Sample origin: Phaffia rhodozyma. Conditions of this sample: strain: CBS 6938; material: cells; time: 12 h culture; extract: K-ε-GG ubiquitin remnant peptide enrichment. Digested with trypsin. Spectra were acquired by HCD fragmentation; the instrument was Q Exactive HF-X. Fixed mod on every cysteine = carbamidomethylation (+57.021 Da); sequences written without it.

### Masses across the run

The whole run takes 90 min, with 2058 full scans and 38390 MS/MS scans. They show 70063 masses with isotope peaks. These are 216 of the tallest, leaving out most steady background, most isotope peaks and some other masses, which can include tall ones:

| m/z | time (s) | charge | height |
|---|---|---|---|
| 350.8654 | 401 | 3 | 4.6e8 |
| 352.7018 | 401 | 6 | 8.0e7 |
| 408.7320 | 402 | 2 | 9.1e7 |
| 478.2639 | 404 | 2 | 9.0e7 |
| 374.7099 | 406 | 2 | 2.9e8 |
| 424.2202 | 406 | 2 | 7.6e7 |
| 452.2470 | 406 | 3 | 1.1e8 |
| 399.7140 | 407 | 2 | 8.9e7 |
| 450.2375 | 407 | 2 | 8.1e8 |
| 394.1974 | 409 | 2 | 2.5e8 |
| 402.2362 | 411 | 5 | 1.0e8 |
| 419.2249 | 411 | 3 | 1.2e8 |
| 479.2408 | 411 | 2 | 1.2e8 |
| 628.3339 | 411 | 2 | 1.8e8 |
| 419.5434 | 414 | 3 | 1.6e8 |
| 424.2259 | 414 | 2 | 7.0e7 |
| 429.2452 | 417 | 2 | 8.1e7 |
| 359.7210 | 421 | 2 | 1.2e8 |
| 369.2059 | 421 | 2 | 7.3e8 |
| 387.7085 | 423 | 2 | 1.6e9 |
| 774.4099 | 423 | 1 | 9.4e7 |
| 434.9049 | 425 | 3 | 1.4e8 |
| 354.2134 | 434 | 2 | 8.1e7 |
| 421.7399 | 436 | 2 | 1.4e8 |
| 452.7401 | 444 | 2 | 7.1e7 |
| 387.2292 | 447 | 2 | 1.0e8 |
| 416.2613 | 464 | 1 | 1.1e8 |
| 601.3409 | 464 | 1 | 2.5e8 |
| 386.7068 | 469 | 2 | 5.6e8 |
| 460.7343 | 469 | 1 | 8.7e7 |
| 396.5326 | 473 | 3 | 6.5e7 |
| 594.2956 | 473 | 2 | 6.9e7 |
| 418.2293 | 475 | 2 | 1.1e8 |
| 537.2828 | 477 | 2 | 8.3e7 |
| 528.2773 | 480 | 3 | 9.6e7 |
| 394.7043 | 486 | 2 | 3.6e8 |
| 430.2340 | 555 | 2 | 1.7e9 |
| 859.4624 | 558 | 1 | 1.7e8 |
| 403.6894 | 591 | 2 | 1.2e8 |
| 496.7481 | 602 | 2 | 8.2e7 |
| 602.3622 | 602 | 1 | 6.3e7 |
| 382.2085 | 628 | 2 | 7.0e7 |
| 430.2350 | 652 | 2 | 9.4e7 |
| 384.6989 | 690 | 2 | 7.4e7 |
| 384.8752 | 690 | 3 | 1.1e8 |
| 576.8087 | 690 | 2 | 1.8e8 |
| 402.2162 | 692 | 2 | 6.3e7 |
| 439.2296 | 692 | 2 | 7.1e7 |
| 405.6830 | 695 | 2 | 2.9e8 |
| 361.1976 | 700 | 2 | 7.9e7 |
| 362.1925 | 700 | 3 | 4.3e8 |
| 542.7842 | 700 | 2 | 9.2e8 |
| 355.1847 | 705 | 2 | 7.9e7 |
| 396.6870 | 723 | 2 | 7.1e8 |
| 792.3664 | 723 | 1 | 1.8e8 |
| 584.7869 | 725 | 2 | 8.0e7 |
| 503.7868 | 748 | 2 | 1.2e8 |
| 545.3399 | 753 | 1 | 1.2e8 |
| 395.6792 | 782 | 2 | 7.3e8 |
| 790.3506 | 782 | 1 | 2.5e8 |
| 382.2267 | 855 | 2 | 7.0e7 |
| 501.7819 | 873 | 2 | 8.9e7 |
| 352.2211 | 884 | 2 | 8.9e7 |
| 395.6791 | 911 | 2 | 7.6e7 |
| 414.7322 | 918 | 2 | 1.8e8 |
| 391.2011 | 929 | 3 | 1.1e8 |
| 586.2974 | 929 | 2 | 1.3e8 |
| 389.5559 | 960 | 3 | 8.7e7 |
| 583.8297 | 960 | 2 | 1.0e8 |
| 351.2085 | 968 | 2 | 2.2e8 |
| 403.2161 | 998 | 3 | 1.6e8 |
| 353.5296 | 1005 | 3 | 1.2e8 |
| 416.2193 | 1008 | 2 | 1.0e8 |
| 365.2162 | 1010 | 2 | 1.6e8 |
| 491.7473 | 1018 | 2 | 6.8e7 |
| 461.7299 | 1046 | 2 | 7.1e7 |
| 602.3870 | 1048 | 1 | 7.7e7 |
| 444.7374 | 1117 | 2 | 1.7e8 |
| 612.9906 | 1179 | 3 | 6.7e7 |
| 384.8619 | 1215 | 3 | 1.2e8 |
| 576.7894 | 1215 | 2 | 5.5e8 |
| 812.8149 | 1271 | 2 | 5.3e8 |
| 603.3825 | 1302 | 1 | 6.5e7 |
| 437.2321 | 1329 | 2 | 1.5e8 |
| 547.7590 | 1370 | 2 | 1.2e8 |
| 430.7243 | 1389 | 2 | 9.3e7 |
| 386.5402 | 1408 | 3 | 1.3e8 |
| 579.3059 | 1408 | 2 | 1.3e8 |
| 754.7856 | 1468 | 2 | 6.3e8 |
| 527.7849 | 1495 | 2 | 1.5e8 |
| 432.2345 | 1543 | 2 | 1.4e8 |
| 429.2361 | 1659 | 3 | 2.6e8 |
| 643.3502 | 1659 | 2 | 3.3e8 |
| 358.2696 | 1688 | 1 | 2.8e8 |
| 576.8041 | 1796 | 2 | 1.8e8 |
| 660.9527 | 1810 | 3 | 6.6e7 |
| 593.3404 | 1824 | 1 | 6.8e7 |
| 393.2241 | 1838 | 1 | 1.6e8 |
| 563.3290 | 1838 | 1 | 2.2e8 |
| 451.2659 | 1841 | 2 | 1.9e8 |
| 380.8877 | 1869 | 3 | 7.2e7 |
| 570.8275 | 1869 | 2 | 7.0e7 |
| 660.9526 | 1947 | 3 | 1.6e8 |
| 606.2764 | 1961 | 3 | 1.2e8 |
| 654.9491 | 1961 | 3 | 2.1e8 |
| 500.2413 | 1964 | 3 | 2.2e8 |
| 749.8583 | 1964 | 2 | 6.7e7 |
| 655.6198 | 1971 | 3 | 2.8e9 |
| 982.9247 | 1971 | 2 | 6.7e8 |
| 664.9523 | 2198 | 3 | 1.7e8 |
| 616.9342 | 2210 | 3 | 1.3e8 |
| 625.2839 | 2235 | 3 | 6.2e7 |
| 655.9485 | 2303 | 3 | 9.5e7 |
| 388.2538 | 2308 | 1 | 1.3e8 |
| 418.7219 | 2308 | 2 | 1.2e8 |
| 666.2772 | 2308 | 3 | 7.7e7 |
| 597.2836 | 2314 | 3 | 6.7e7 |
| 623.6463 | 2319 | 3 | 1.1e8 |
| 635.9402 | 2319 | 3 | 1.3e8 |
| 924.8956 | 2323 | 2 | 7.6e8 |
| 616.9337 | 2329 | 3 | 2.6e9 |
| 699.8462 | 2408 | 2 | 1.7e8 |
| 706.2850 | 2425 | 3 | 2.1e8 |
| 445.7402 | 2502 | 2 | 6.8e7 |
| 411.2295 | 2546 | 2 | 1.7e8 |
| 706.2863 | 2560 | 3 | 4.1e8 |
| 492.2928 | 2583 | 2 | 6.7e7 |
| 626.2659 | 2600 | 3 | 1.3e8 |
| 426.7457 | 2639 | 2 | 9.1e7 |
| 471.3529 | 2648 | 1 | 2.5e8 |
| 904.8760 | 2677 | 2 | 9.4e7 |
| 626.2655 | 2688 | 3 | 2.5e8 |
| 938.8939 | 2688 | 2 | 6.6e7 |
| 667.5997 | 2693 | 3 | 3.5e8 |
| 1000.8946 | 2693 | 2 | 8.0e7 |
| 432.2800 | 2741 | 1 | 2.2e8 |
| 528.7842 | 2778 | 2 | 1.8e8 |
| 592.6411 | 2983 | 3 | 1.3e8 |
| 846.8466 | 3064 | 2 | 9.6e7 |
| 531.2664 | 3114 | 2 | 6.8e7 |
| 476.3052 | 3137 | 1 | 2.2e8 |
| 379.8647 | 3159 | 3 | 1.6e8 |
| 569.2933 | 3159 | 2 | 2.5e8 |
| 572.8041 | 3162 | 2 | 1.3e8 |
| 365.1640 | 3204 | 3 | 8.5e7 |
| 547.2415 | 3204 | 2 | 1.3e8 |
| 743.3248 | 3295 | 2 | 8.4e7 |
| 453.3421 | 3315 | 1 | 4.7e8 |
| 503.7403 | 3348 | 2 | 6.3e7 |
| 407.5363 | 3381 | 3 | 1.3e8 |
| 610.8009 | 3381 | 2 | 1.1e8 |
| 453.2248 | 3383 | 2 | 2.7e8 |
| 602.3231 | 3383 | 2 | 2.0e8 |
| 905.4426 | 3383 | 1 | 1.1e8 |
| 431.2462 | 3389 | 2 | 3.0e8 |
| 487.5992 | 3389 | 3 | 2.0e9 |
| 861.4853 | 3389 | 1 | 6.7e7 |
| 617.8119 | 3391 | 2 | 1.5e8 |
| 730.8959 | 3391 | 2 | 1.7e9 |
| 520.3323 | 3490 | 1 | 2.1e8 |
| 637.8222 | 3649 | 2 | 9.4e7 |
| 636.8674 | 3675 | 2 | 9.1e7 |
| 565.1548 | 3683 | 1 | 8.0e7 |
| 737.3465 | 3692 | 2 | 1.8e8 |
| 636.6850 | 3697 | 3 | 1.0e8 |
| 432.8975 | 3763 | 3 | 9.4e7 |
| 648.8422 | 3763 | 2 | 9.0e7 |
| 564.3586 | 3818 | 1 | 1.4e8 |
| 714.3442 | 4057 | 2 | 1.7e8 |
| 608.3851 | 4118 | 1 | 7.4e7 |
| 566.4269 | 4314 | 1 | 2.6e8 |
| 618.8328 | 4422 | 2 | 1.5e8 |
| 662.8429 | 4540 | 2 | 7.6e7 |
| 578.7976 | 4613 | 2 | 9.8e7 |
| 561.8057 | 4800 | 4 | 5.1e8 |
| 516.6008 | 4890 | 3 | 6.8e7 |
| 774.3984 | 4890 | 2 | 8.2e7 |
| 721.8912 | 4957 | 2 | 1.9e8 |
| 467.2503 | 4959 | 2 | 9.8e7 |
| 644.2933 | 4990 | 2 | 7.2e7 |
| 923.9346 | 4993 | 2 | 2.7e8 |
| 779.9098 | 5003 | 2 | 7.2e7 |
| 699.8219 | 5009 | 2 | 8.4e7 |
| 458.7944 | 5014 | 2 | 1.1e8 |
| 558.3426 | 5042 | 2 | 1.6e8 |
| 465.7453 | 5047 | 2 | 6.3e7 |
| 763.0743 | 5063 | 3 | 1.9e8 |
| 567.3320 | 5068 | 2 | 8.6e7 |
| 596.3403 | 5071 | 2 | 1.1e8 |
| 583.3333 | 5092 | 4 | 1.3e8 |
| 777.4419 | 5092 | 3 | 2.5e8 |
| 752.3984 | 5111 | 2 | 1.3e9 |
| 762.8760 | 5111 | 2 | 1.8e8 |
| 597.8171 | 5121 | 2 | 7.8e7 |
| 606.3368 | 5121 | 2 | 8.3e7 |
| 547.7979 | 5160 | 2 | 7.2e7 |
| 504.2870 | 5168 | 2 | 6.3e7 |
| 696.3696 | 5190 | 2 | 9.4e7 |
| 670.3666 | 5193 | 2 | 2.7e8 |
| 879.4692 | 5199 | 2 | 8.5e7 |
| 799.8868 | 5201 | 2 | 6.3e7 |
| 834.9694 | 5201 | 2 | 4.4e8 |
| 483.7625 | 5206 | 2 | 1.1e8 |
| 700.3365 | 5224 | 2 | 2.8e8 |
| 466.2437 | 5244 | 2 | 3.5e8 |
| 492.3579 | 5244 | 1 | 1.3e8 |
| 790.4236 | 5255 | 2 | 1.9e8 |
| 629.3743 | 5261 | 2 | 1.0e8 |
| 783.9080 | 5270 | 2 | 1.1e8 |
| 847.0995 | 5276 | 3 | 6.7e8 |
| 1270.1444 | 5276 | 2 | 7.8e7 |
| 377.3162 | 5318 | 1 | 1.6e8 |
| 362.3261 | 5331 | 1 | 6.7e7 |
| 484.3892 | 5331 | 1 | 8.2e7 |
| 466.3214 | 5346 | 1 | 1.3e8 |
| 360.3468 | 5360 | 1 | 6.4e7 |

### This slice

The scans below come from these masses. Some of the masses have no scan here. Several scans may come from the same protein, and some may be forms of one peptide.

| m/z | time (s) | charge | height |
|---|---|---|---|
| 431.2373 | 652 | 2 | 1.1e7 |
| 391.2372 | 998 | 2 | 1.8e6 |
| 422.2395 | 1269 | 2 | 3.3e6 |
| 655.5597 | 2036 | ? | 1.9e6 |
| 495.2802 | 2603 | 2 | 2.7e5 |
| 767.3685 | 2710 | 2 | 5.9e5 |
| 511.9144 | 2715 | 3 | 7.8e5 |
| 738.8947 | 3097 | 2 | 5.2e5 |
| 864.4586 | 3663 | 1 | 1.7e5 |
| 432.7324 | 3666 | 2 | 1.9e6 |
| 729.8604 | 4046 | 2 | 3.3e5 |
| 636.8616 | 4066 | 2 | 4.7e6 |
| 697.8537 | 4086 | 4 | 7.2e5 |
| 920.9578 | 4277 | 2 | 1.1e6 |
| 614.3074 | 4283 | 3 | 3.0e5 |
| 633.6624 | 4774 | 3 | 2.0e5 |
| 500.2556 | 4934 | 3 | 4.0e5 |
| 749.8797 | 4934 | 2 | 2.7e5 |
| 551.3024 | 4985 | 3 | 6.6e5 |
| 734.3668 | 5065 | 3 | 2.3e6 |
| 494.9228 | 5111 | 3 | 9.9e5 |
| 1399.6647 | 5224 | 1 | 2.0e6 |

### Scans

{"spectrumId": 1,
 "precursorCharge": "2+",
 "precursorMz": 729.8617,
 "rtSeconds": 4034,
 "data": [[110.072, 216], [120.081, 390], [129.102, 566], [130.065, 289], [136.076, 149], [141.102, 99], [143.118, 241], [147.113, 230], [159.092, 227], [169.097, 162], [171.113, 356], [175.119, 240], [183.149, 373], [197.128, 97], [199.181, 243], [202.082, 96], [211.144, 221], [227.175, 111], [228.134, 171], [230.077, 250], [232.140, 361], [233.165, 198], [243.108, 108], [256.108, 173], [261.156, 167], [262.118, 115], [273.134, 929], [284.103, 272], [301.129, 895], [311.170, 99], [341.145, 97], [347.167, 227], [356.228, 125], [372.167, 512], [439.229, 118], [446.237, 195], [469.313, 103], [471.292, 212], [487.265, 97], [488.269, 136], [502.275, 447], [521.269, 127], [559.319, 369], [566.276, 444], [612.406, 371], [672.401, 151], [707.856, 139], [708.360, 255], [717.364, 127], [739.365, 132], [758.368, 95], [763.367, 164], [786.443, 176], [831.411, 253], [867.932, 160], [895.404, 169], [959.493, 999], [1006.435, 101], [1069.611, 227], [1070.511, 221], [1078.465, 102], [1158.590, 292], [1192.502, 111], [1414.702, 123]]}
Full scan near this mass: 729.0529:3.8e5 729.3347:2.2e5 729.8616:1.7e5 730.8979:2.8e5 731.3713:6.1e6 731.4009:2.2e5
Peptide candidates:
  NWAQPVNQWTSK, probability 99%
Protein: U three protein 7 (A0A0F7SUC7, Phaffia rhodozyma)
Fragment assignments: 129.10 -> y1-H2O; 147.11 -> y1; 159.09 -> imm(W); 273.13 -> a2; 284.10 -> b2-NH3; 301.13 -> b2; 311.17 -> internal PVN; 372.17 -> b3; 439.23 -> internal QPVN; 521.27 -> y4; 763.37 -> y6; 959.49 -> y8; 1158.59 -> y10

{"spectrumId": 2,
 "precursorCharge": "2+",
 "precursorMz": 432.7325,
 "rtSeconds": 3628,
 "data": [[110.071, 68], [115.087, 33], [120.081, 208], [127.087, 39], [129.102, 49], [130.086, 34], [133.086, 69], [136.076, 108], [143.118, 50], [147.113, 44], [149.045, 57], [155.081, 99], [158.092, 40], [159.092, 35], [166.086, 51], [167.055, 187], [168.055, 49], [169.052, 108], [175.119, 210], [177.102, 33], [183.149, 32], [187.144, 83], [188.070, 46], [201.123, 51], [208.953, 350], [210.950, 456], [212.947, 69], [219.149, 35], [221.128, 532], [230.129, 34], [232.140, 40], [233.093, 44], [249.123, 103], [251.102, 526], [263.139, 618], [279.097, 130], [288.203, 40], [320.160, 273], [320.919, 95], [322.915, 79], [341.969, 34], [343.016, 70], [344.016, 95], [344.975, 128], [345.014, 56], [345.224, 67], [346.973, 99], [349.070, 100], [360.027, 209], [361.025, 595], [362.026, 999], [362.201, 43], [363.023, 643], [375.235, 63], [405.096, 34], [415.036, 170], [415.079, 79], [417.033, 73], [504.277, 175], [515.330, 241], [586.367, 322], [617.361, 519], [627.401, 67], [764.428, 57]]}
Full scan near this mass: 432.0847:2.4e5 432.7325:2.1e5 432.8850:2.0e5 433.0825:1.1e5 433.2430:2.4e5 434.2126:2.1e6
Peptide candidates:
  DYAGLLGR, probability 98%
Protein: Electron transfer flavoprotein-ubiquinone oxidoreductase (A0A0F7SNN6, Phaffia rhodozyma)
Fragment assignments: 136.08 -> imm(Y); 158.09 -> y1-NH3; 175.12 -> y1; 232.14 -> y2; 251.10 -> a2; 279.10 -> b2; 345.22 -> y3; 515.33 -> y5; 586.37 -> y6

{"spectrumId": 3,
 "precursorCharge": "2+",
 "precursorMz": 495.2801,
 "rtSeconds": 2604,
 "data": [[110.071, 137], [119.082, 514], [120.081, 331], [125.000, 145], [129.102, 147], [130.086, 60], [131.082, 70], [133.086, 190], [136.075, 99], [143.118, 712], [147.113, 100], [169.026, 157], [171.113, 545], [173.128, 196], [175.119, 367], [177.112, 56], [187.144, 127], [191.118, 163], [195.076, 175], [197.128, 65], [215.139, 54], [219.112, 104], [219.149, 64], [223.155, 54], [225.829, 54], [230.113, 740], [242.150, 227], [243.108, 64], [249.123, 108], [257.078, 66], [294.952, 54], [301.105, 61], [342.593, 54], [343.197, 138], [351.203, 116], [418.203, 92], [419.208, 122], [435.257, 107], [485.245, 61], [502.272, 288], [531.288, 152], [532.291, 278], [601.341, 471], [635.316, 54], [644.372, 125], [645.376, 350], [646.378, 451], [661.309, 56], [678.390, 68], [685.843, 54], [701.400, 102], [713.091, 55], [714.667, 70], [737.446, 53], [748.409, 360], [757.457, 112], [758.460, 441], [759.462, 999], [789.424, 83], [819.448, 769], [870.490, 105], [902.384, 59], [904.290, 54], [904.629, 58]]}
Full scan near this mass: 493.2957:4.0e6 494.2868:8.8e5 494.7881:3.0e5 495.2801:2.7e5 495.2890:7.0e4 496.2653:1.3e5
Peptide candidates:
  AVAFVNNVR, probability 90%
Protein: Carboxypeptidase s (A0A0F7SIS4, Phaffia rhodozyma)
Fragment assignments: 120.08 -> imm(F); 143.12 -> a2; 171.11 -> b2; 175.12 -> y1; 242.15 -> b3; 485.25 -> y4-NH3; 502.27 -> y4; 601.34 -> y5; 748.41 -> y6; 819.45 -> y7
Looks chimeric with: TQLLINER, charge 2, m/z 493.79; its peaks: 230.11 -> b2; 343.20 -> b3; 418.20 -> y3; 531.29 -> y4; 644.37 -> y5; 757.46 -> y6

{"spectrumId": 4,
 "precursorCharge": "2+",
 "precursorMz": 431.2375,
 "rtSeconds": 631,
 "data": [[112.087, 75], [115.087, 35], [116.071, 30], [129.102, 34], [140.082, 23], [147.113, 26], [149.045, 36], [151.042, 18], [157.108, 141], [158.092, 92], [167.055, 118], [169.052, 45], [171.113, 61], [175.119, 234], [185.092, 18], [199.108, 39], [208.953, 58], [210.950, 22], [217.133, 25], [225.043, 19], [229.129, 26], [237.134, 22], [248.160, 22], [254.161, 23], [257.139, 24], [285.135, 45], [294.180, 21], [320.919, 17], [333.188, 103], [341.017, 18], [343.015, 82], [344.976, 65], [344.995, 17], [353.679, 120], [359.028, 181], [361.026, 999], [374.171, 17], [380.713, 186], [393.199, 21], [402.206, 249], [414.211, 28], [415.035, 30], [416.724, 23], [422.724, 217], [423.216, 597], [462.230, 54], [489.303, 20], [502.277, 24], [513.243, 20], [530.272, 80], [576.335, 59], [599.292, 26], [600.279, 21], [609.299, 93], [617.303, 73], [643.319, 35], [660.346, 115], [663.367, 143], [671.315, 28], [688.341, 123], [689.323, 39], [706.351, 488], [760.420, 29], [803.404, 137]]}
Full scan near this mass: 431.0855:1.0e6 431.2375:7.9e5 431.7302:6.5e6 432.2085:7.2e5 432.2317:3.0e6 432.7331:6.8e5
Peptide candidates:
  TPSSLQTK, probability 90%
Protein: U three protein 7 (A0A0F7SUC7, Phaffia rhodozyma)
Fragment assignments: 129.10 -> y1-H2O; 147.11 -> y1; 171.11 -> a2; 199.11 -> b2; 248.16 -> y2; 380.71 -> y7^2+; 422.72 -> parent-NH3^2+; 489.30 -> y4; 576.34 -> y5; 663.37 -> y6; 760.42 -> y7
Looks chimeric with: RPFESAR, charge 2, m/z 431.73; its peaks: 175.12 -> y1; 254.16 -> b2; 333.19 -> y3; 462.23 -> y4; 530.27 -> b4; 609.30 -> y5; 617.30 -> b5; 688.34 -> b6; 706.35 -> y6

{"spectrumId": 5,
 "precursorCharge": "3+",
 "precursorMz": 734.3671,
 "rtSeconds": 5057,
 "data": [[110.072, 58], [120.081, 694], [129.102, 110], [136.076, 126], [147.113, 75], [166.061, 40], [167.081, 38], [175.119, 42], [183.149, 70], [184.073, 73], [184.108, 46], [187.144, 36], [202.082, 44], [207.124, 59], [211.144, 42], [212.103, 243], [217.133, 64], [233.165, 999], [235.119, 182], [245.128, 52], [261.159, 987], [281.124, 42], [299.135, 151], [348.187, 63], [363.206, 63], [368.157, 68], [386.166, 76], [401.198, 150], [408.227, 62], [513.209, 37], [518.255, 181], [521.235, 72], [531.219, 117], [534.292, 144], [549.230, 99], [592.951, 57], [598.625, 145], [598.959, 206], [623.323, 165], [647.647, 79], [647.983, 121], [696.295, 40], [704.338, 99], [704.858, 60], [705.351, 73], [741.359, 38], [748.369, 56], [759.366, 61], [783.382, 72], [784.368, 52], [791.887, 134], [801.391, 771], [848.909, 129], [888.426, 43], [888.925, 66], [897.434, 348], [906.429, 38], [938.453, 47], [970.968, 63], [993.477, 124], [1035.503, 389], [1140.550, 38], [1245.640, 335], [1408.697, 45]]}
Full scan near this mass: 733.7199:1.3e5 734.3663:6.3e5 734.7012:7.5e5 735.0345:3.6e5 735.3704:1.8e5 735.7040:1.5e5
Peptide candidates:
  FLFPNSSYPIPHPPQMSNK, probability 99%
Protein: Electron transfer flavoprotein-ubiquinone oxidoreductase (A0A0F7SNN6, Phaffia rhodozyma)
Fragment assignments: 110.07 -> imm(H); 120.08 -> imm(F); 129.10 -> y1-H2O; 136.08 -> imm(Y); 147.11 -> y1; 183.15 -> internal PI-CO; 184.07 -> internal NS-H2O; 184.11 -> internal PN-CO; 202.08 -> internal NS; 207.12 -> internal PH-CO; 211.14 -> internal PI; 212.10 -> internal PN; 217.13 -> internal FP-CO; 233.17 -> a2; 235.12 -> internal PH; 245.13 -> internal FP; 261.16 -> b2; 281.12 -> internal PNS-H2O; 299.14 -> internal PNS; 348.19 -> y3; 386.17 -> internal PNSS; 401.20 -> y7^2+; 408.23 -> b3; 518.26 -> y9^2+; 549.23 -> internal PNSSY; 598.63 -> y16^3+; 598.96 -> y16^3+ iso1; 623.32 -> y11^2+; 647.65 -> y17^3+; 647.98 -> y17^3+ iso1; 704.34 -> y6; 704.86 -> y12^2+; 748.37 -> y13^2+; 783.38 -> y7-H2O; 784.37 -> y7-NH3; 791.89 -> y14^2+; 801.39 -> y7; 848.91 -> y15^2+; 888.43 -> y16-H2O^2+; 888.93 -> y16-NH3^2+; 897.43 -> y16^2+; 938.45 -> y8; 970.97 -> b17^2+; 1035.50 -> y9; 1245.64 -> y11; 1408.70 -> y12

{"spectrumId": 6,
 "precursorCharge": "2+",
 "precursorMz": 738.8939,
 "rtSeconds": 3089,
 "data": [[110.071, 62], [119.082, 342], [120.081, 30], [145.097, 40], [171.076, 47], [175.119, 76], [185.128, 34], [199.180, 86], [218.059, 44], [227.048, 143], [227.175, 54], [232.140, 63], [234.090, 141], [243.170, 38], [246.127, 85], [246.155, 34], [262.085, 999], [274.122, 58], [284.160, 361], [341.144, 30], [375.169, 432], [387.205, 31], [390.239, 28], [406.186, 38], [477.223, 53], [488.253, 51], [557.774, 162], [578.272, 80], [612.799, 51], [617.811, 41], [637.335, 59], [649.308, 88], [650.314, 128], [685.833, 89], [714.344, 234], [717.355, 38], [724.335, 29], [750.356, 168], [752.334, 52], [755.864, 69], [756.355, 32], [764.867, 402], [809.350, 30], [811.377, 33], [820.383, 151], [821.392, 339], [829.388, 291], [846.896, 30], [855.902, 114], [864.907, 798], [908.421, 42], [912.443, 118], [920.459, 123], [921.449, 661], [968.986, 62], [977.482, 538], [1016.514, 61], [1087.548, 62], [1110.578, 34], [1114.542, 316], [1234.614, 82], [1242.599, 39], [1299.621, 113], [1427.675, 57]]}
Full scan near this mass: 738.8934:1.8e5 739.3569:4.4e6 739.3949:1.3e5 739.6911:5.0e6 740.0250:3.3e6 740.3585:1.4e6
Peptide candidates: none found
Some peaks fit a peptide that may have been co-isolated: TCIIAETGAGQHGVATATACAR, charge 3, m/z 739.36; its peaks: 175.12 -> y1; 246.16 -> y2; 262.09 -> b2; 375.17 -> b3; 406.19 -> y3; 477.22 -> y4; 488.25 -> b4; 578.27 -> y5; 649.31 -> y6; 750.36 -> y7; 821.39 -> y8; 920.46 -> y9; 977.48 -> y10; 1114.54 -> y11; 1242.60 -> y12; 1299.62 -> y13; 1427.68 -> y15

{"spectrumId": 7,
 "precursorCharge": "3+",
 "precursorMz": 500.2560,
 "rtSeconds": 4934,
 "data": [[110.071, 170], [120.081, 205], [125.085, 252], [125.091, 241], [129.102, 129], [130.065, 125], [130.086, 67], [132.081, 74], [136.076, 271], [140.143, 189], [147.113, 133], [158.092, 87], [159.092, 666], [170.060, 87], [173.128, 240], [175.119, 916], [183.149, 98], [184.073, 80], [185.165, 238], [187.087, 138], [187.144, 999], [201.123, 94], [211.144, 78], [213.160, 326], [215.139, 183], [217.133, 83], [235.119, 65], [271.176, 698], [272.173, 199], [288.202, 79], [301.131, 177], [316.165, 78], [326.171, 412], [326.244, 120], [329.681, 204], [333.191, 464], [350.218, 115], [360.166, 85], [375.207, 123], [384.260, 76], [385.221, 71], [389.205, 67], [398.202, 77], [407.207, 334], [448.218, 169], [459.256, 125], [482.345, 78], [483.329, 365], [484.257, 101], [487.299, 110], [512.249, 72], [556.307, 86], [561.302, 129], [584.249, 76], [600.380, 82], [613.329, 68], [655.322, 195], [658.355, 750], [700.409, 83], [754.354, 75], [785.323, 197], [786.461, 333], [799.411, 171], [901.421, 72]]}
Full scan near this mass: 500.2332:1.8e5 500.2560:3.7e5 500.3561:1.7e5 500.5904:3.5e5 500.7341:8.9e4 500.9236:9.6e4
Peptide candidates:
  VIHTM[Oxidation]GWPLDWK, probability 99%
Protein: Electron transfer flavoprotein-ubiquinone oxidoreductase (A0A0F7SNN6, Phaffia rhodozyma)
Fragment assignments: 110.07 -> imm(H); 129.10 -> y1-H2O; 130.09 -> y1-NH3; 147.11 -> y1; 159.09 -> imm(W); 185.17 -> a2; 213.16 -> b2; 217.13 -> b4-H2O^2+; 316.17 -> y2-NH3; 326.17 -> internal PLD; 329.68 -> y5^2+; 333.19 -> y2; 350.22 -> b3; 448.22 -> y3; 512.25 -> internal WPLD; 561.30 -> y4; 655.32 -> b6; 658.36 -> y5

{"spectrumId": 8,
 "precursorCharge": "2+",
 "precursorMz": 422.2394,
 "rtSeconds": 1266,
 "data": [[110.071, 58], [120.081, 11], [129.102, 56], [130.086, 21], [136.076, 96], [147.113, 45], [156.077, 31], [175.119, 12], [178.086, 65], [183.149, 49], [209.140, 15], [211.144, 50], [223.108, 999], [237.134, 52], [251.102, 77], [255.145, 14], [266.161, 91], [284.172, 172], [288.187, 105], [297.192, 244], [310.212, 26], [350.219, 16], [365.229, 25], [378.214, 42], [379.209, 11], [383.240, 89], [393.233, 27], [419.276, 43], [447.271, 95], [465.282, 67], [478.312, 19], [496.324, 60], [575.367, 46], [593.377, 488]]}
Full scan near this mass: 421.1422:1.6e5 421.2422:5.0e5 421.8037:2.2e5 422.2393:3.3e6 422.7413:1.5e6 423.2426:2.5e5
Peptide candidates:
  SYPLVHK, probability 99%
Protein: Carboxypeptidase s (A0A0F7SIS4, Phaffia rhodozyma)
Fragment assignments: 110.07 -> imm(H); 129.10 -> y1-H2O; 130.09 -> y1-NH3; 136.08 -> imm(Y); 147.11 -> y1; 183.15 -> internal PL-CO; 209.14 -> internal VH-CO; 211.14 -> internal PL; 223.11 -> a2; 237.13 -> internal VH; 251.10 -> b2; 266.16 -> y2-H2O; 284.17 -> y2; 297.19 -> y5^2+; 310.21 -> internal PLV; 350.22 -> internal LVH; 365.23 -> y3-H2O; 383.24 -> y3; 447.27 -> internal PLVH; 478.31 -> y4-H2O; 496.32 -> y4; 593.38 -> y5

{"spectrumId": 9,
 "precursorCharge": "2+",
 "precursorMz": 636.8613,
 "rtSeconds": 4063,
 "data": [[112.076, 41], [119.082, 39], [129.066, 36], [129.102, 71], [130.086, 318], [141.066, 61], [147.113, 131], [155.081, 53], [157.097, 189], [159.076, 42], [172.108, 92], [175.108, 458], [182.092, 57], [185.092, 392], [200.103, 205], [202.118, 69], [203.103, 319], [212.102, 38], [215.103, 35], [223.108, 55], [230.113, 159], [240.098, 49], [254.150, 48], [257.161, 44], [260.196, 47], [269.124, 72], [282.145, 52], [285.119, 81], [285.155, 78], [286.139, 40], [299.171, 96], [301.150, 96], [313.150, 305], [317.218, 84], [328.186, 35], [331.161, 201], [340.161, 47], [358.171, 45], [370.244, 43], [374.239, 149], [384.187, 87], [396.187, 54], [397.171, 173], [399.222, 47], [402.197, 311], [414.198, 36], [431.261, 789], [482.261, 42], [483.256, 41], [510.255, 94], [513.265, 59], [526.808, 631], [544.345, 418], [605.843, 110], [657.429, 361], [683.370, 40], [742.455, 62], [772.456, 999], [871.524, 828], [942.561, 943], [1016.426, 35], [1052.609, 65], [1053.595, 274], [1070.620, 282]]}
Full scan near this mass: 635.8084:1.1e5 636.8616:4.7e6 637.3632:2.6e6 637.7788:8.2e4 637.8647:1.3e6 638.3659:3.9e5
Peptide candidates:
  TTQAVDLIGGGIK, probability 99%
Protein: Carboxypeptidase s (A0A0F7SIS4, Phaffia rhodozyma)
Fragment assignments: 129.10 -> y1-H2O; 130.09 -> y1-NH3; 147.11 -> y1; 172.11 -> internal QA-CO; 175.11 -> a2; 185.09 -> b2-H2O; 200.10 -> internal QA; 202.12 -> internal TQ-CO; 203.10 -> b2; 212.10 -> internal TQ-H2O; 215.10 -> internal VD; 230.11 -> internal TQ; 260.20 -> y2; 285.16 -> internal IGGG; 286.14 -> internal AVD; 299.17 -> internal QAV; 301.15 -> internal TQA; 313.15 -> b3-H2O; 317.22 -> y3; 328.19 -> internal VDL; 331.16 -> b3; 374.24 -> y4; 384.19 -> b4-H2O; 399.22 -> internal AVDL; 402.20 -> b4; 414.20 -> internal QAVD; 431.26 -> y5; 483.26 -> b5-H2O; 526.81 -> y11-H2O^2+; 544.35 -> y6; 657.43 -> y7; 772.46 -> y8; 871.52 -> y9; 942.56 -> y10; 1052.61 -> y11-H2O; 1053.60 -> y11-NH3; 1070.62 -> y11

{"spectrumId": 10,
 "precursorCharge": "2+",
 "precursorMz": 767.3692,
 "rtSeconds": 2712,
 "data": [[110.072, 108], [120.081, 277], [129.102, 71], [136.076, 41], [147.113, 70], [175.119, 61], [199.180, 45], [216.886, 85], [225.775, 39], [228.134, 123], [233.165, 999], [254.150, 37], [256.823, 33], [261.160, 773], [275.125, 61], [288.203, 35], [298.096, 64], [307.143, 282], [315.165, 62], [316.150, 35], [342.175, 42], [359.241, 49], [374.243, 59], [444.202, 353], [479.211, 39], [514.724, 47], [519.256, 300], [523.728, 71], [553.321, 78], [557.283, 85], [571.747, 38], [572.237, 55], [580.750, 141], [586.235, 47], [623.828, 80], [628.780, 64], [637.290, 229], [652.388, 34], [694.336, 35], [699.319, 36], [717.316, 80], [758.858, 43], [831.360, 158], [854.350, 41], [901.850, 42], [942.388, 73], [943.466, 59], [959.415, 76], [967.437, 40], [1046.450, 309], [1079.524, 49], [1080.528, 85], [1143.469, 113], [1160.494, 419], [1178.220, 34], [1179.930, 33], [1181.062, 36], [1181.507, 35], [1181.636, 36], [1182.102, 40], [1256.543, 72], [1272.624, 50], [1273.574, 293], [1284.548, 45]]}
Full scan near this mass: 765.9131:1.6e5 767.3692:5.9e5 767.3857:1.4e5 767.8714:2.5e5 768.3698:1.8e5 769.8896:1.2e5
Peptide candidates:
  FIINSQNCIHCK, probability 99%
Protein: Electron transfer flavoprotein-ubiquinone oxidoreductase (A0A0F7SNN6, Phaffia rhodozyma)
Fragment assignments: 110.07 -> imm(H); 120.08 -> imm(F); 129.10 -> y1-H2O; 147.11 -> y1; 228.13 -> internal IN; 233.17 -> a2; 261.16 -> b2; 298.10 -> internal HC; 307.14 -> y2; 315.17 -> internal INS; 374.24 -> b3; 444.20 -> y3; 514.72 -> y8-H2O^2+; 523.73 -> y8^2+; 557.28 -> y4; 571.75 -> y9-H2O^2+; 572.24 -> y9-NH3^2+; 580.75 -> y9^2+; 628.78 -> y10-NH3^2+; 637.29 -> y10^2+; 717.32 -> y5; 758.86 -> parent-NH3^2+; 831.36 -> y6; 942.39 -> y7-NH3; 959.42 -> y7; 1046.45 -> y8; 1143.47 -> y9-NH3; 1160.49 -> y9; 1256.54 -> y10-NH3; 1273.57 -> y10

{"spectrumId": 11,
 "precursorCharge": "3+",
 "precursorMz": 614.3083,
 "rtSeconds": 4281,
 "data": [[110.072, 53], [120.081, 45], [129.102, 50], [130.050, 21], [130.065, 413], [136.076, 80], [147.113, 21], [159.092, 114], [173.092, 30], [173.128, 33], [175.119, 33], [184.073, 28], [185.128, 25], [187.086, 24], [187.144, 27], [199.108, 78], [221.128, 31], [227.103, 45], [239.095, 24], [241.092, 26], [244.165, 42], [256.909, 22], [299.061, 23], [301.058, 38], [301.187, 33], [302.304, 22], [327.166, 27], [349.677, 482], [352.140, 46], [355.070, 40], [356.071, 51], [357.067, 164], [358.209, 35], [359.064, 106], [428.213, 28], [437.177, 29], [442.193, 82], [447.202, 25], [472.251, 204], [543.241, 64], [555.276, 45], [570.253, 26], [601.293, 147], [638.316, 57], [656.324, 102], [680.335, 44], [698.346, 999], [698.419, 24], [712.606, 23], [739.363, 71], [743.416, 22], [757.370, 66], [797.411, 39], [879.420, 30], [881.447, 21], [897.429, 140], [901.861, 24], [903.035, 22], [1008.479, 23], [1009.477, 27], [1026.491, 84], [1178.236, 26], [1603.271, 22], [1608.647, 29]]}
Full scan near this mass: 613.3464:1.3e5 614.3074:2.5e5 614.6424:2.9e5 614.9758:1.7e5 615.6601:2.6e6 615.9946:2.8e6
Peptide candidates:
  TPTQDITWTVPEGGGGPK, probability 99%
Protein: Electron transfer flavoprotein-ubiquinone oxidoreductase (A0A0F7SNN6, Phaffia rhodozyma)
Fragment assignments: 129.10 -> y1-H2O; 147.11 -> y1; 159.09 -> imm(W); 199.11 -> b2; 227.10 -> internal PE; 244.17 -> y2; 301.19 -> y3; 327.17 -> internal PTQ; 349.68 -> y8^2+; 358.21 -> y4; 428.21 -> b4; 442.19 -> internal PTQD; 472.25 -> y6; 543.24 -> b5; 555.28 -> internal PTQDI; 601.29 -> y7; 638.32 -> b6-H2O; 656.32 -> b6; 680.34 -> y8-H2O; 698.35 -> y8; 739.36 -> b7-H2O; 757.37 -> b7; 797.41 -> y9; 1026.49 -> b9-H2O

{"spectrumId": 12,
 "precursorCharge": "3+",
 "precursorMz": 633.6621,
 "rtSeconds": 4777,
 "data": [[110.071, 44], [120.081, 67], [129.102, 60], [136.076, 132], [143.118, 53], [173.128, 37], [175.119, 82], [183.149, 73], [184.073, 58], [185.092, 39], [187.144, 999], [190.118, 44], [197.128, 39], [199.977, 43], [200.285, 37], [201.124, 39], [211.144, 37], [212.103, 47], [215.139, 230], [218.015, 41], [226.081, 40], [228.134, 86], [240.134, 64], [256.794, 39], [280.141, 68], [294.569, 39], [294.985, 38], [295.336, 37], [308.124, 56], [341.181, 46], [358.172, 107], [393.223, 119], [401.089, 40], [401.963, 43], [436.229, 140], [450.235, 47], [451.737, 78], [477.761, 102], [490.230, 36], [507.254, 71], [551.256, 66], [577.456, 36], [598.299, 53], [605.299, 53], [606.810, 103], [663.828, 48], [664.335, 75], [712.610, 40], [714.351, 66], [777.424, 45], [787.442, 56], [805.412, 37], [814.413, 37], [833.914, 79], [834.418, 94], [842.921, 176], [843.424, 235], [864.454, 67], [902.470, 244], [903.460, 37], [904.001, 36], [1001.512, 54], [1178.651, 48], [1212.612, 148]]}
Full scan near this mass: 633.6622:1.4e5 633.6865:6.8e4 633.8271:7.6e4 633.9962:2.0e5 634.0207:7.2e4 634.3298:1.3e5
Peptide candidates:
  TLGSLTNPNHSLIDFNR, probability 99%
Protein: Glutamyl-tRNA(Gln) amidotransferase subunit B, mitochondrial (A0A0F7SKD6, Phaffia rhodozyma)
Fragment assignments: 110.07 -> imm(H); 120.08 -> imm(F); 173.13 -> internal SL-CO; 175.12 -> y1; 187.14 -> a2; 197.13 -> b2-H2O; 201.12 -> internal SL; 212.10 -> internal NP; 215.14 -> b2; 341.18 -> b4-H2O; 436.23 -> y3; 490.23 -> internal IDFN; 551.26 -> y4; 598.30 -> y10-NH3^2+; 606.81 -> y10^2+; 663.83 -> y11^2+; 664.34 -> y5; 714.35 -> y12^2+; 777.42 -> y6; 805.41 -> y14-H2O^2+; 814.41 -> y14^2+; 833.91 -> y15-H2O^2+; 834.42 -> y15-NH3^2+; 842.92 -> y15^2+; 843.42 -> y15^2+ iso1; 864.45 -> y7; 1001.51 -> y8; 1212.61 -> y10

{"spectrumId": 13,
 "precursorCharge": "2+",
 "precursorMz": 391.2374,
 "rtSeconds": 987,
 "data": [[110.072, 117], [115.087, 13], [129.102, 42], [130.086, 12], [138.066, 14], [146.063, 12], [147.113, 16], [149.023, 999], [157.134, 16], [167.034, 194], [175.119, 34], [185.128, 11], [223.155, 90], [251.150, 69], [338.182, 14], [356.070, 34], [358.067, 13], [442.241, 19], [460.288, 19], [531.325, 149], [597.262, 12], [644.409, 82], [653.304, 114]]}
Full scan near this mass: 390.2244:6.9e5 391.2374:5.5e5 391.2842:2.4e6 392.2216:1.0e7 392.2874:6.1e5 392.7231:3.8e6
Peptide candidates:
  HLALATR, probability 99%
Protein: U three protein 7 (A0A0F7SUC7, Phaffia rhodozyma)
Fragment assignments: 110.07 -> imm(H); 175.12 -> y1; 223.16 -> a2; 251.15 -> b2; 460.29 -> y4; 531.33 -> y5; 644.41 -> y6

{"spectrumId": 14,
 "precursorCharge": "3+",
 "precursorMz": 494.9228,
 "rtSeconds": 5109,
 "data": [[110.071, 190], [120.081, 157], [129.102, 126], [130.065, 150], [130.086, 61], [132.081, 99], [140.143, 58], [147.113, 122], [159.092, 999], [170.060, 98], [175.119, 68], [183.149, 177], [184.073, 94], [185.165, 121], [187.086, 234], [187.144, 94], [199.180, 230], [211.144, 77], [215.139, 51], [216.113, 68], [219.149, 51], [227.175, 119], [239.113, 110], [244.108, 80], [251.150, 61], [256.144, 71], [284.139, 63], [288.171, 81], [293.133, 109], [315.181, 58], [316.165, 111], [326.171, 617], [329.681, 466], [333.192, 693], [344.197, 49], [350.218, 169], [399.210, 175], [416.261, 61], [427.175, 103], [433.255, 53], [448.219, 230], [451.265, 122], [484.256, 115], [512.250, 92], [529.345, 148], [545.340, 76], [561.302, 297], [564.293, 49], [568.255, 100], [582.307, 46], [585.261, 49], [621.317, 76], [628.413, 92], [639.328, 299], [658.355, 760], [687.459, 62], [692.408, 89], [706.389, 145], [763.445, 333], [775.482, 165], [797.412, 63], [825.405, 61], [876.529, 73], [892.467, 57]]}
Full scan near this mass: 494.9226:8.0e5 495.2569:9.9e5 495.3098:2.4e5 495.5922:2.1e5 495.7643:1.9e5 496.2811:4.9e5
Against scan 7, this peptide measures about 16.00 Da lighter. Shared peaks include scan 7's b3, y1, y2, y3, y4, y5 and y5^2+. Moved by the same mass: scan 7's b6 to 639.33.
Peptide candidates:
  VIHTMGWPLDWK, probability 99%
Protein: Electron transfer flavoprotein-ubiquinone oxidoreductase (A0A0F7SNN6, Phaffia rhodozyma)
Fragment assignments: 110.07 -> imm(H); 129.10 -> y1-H2O; 130.09 -> y1-NH3; 147.11 -> y1; 159.09 -> imm(W); 183.15 -> internal PL-CO; 185.17 -> a2; 211.14 -> internal PL; 216.11 -> internal GW-CO; 239.11 -> internal HT; 244.11 -> internal GW; 251.15 -> internal IH; 256.14 -> internal WP-CO; 284.14 -> internal WP; 315.18 -> y2-H2O; 316.17 -> y2-NH3; 326.17 -> internal PLD; 329.68 -> y5^2+; 333.19 -> y2; 350.22 -> b3; 427.18 -> internal HTMG; 433.26 -> b4-H2O; 448.22 -> y3; 451.27 -> b4; 512.25 -> internal WPLD; 561.30 -> y4; 564.29 -> b5-H2O; 582.31 -> b5; 621.32 -> b6-H2O; 639.33 -> b6; 658.36 -> y5; 797.41 -> a7; 825.41 -> b7

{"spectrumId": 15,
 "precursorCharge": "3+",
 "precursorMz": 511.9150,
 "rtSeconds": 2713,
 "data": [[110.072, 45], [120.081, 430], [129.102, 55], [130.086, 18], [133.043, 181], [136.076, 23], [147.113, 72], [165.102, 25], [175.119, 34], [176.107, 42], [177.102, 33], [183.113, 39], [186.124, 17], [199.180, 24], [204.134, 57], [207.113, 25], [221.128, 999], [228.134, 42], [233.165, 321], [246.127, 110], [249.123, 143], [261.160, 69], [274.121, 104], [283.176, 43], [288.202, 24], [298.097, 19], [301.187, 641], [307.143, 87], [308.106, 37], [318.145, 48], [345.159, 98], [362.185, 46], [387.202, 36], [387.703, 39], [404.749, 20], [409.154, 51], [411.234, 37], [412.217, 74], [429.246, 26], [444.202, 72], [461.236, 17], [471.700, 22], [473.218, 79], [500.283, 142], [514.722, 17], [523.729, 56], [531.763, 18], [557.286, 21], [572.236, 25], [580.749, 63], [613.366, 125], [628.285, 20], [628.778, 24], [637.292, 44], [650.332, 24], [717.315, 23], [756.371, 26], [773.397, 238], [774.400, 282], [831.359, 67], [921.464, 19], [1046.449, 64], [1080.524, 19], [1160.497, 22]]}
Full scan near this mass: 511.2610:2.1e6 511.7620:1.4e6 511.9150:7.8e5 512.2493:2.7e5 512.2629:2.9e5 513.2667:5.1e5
Same neutral mass as scan 10, in a different charge state and at about the same time. Shared peaks include scan 10's y4, y5, y6, y8, y8^2+, y9, y9^2+ and y10^2+.
Peptide candidates:
  FIINSQNCIHCK, probability 99%
Protein: Electron transfer flavoprotein-ubiquinone oxidoreductase (A0A0F7SNN6, Phaffia rhodozyma)
Fragment assignments: 110.07 -> imm(H); 120.08 -> imm(F); 129.10 -> y1-H2O; 130.09 -> y1-NH3; 133.04 -> imm(C(cam)); 147.11 -> y1; 233.17 -> a2; 261.16 -> b2; 307.14 -> y2; 444.20 -> y3; 471.70 -> y7-NH3^2+; 514.72 -> y8-H2O^2+; 523.73 -> y8^2+; 557.29 -> y4; 572.24 -> y9-NH3^2+; 580.75 -> y9^2+; 628.29 -> y10-H2O^2+; 628.78 -> y10-NH3^2+; 637.29 -> y10^2+; 717.32 -> y5; 831.36 -> y6; 1046.45 -> y8; 1160.50 -> y9
Looks chimeric with: TFCLAQPGK, charge 2, m/z 511.26; its peaks: 204.13 -> y2; 249.12 -> b2; 301.19 -> y3; 409.15 -> b3; 429.25 -> y4; 500.28 -> y5; 613.37 -> y6; 773.40 -> y7

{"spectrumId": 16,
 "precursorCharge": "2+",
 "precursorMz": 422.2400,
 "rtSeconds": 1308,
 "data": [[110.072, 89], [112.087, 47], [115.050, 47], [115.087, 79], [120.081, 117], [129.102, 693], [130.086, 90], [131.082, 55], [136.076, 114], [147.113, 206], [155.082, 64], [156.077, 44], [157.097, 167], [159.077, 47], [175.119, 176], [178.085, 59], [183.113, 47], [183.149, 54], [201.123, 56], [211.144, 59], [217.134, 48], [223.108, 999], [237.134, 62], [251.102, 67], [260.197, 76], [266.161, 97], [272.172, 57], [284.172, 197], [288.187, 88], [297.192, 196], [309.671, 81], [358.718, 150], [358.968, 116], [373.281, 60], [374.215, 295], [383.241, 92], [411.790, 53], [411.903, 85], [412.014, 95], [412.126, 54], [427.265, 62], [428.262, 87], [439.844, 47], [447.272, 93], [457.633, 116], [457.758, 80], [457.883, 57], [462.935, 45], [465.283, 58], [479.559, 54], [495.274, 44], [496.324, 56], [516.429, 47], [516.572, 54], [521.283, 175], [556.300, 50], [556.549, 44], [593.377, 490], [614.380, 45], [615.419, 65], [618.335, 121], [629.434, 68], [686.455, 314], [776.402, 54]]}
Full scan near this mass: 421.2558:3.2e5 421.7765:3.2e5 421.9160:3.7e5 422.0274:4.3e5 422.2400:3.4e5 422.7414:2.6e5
The same precursor as scan 8. Shared peaks include scan 8's b2, y1, y2, y3, y4, y5 and y5^2+.
Peptide candidates:
  SYPLVHK, probability 99%
Protein: Carboxypeptidase s (A0A0F7SIS4, Phaffia rhodozyma)
Fragment assignments: 110.07 -> imm(H); 129.10 -> y1-H2O; 130.09 -> y1-NH3; 136.08 -> imm(Y); 147.11 -> y1; 223.11 -> a2; 251.10 -> b2; 266.16 -> y2-H2O; 284.17 -> y2; 297.19 -> y5^2+; 383.24 -> y3; 447.27 -> internal PLVH; 496.32 -> y4; 593.38 -> y5

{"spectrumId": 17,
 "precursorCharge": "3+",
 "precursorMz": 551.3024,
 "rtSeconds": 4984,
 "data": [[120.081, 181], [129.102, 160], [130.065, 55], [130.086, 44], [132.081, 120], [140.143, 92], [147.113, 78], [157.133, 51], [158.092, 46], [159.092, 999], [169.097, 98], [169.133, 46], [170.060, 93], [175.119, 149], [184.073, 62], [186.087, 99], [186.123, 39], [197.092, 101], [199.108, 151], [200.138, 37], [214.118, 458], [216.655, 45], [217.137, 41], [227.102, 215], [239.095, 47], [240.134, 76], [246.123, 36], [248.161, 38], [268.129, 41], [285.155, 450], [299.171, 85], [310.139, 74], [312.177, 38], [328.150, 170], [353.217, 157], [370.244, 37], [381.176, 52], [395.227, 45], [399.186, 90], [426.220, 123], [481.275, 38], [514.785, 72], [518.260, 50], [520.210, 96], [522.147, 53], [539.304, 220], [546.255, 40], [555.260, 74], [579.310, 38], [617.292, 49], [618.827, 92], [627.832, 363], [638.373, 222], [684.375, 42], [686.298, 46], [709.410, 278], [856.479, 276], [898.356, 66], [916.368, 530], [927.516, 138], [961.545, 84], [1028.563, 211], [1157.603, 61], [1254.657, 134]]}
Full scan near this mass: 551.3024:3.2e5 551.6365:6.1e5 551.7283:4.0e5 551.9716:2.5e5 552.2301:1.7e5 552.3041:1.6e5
Peptide candidates:
  VNALPETAFAVINHR, probability 99%
Protein: Carboxypeptidase s (A0A0F7SIS4, Phaffia rhodozyma)
Fragment assignments: 120.08 -> imm(F); 158.09 -> y1-NH3; 175.12 -> y1; 186.09 -> internal NA; 186.12 -> a2; 197.09 -> b2-NH3; 199.11 -> internal PE-CO; 214.12 -> b2; 227.10 -> internal PE; 268.13 -> b3-NH3; 285.16 -> b3; 299.17 -> internal NAL; 310.14 -> internal PET-H2O; 312.18 -> y2; 328.15 -> internal PET; 399.19 -> internal PETA; 426.22 -> y3; 514.79 -> y9^2+; 539.30 -> y4; 546.26 -> internal PETAF; 579.31 -> y10^2+; 617.29 -> internal PETAFA; 618.83 -> y11-H2O^2+; 627.83 -> y11^2+; 638.37 -> y5; 684.38 -> y12^2+; 709.41 -> y6; 856.48 -> y7; 927.52 -> y8; 1028.56 -> y9; 1157.60 -> y10; 1254.66 -> y11

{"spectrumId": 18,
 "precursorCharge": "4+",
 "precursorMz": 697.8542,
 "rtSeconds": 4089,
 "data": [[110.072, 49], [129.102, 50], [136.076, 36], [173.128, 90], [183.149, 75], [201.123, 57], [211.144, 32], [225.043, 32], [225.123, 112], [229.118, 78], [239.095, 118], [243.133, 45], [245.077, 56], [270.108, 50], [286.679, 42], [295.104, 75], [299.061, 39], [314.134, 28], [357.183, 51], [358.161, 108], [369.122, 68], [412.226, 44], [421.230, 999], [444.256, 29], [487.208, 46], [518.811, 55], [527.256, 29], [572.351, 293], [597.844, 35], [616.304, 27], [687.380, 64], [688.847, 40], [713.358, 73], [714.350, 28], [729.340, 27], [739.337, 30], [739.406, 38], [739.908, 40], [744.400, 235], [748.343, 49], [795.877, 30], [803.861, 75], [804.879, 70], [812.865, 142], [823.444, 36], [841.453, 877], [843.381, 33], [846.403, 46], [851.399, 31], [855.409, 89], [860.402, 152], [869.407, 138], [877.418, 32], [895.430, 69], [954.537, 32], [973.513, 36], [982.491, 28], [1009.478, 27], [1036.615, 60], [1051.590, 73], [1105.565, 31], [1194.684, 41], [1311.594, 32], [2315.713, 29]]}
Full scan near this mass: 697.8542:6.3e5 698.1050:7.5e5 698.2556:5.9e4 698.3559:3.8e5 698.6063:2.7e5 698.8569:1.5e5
Peptide candidates:
  [Acetyl]-SLDEK[GG]NPAYHPESLPLPGDTRPAK, probability 99%
Protein: Carboxypeptidase s (A0A0F7SIS4, Phaffia rhodozyma)
Fragment assignments: 110.07 -> imm(H); 129.10 -> y1-H2O; 136.08 -> imm(Y); 183.15 -> internal LP-CO; 201.12 -> y2-NH3; 211.14 -> internal LP; 225.12 -> b2-H2O; 229.12 -> internal LD; 243.13 -> b2; 245.08 -> internal DE; 270.11 -> internal PGD; 286.68 -> y5^2+; 314.13 -> internal PES; 358.16 -> b3; 412.23 -> y8-H2O^2+; 421.23 -> y8^2+; 487.21 -> b4; 527.26 -> internal PGDTR; 572.35 -> y5; 687.38 -> y6; 729.34 -> b5; 739.41 -> y14^2+; 739.91 -> y14^2+ iso1; 744.40 -> y7; 803.86 -> b13-H2O^2+; 812.87 -> b13^2+; 823.44 -> y8-H2O; 841.45 -> y8; 843.38 -> b6; 860.40 -> b14-H2O^2+; 869.41 -> b14^2+; 954.54 -> y9; 973.51 -> y18^2+; 1051.59 -> y10; 1311.59 -> b10

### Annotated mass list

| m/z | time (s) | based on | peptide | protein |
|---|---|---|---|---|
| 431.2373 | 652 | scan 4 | TPSSLQTK | U three protein 7 (A0A0F7SUC7) |
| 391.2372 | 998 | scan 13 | HLALATR | U three protein 7 (A0A0F7SUC7) |
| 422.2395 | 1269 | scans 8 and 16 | SYPLVHK | Carboxypeptidase s (A0A0F7SIS4) |
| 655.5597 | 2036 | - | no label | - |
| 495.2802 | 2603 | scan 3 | AVAFVNNVR | Carboxypeptidase s (A0A0F7SIS4) |
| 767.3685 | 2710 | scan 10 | FIINSQNCIHCK | Electron transfer flavoprotein-ubiquinone oxidoreductase (A0A0F7SNN6) |
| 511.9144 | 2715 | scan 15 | FIINSQNCIHCK | Electron transfer flavoprotein-ubiquinone oxidoreductase (A0A0F7SNN6) |
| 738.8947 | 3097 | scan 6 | no label | - |
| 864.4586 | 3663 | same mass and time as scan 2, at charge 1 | DYAGLLGR | Electron transfer flavoprotein-ubiquinone oxidoreductase (A0A0F7SNN6) |
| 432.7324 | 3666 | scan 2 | DYAGLLGR | Electron transfer flavoprotein-ubiquinone oxidoreductase (A0A0F7SNN6) |
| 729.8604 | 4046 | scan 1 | NWAQPVNQWTSK | U three protein 7 (A0A0F7SUC7) |
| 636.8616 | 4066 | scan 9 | TTQAVDLIGGGIK | Carboxypeptidase s (A0A0F7SIS4) |
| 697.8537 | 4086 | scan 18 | [Acetyl]-SLDEK[GG]NPAYHPESLPLPGDTRPAK | Carboxypeptidase s (A0A0F7SIS4) |
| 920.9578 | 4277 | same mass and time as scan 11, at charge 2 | TPTQDITWTVPEGGGGPK | Electron transfer flavoprotein-ubiquinone oxidoreductase (A0A0F7SNN6) |
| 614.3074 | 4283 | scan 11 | TPTQDITWTVPEGGGGPK | Electron transfer flavoprotein-ubiquinone oxidoreductase (A0A0F7SNN6) |
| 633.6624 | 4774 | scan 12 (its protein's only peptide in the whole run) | TLGSLTNPNHSLIDFNR | Glutamyl-tRNA(Gln) amidotransferase subunit B, mitochondrial (A0A0F7SKD6) (rests on one peptide) |
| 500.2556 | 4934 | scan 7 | VIHTM[Oxidation]GWPLDWK | Electron transfer flavoprotein-ubiquinone oxidoreductase (A0A0F7SNN6) |
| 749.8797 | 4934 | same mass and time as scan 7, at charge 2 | VIHTM[Oxidation]GWPLDWK | Electron transfer flavoprotein-ubiquinone oxidoreductase (A0A0F7SNN6) |
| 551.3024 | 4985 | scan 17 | VNALPETAFAVINHR | Carboxypeptidase s (A0A0F7SIS4) |
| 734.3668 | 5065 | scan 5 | FLFPNSSYPIPHPPQMSNK | Electron transfer flavoprotein-ubiquinone oxidoreductase (A0A0F7SNN6) |
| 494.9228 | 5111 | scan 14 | VIHTMGWPLDWK | Electron transfer flavoprotein-ubiquinone oxidoreductase (A0A0F7SNN6) |
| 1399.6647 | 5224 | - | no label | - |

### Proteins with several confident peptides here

- Scans 1, 4 and 13: 3 peptides of U three protein 7 (A0A0F7SUC7, Phaffia rhodozyma). These scans cover residues 66-73, 171-177 and 356-367 of its 632 residues.
- Scans 2, 5, 7, 10, 11, 14 and 15: 5 peptides of Electron transfer flavoprotein-ubiquinone oxidoreductase (A0A0F7SNN6, Phaffia rhodozyma). These scans cover residues 145-163, 286-297, 550-557, 582-593 and 599-616 of its 620 residues.
- Scans 3, 8, 9, 16, 17 and 18: 5 peptides of Carboxypeptidase s (A0A0F7SIS4, Phaffia rhodozyma). These scans cover residues 2-25, 149-155, 412-439 and 585-593 of its 607 residues.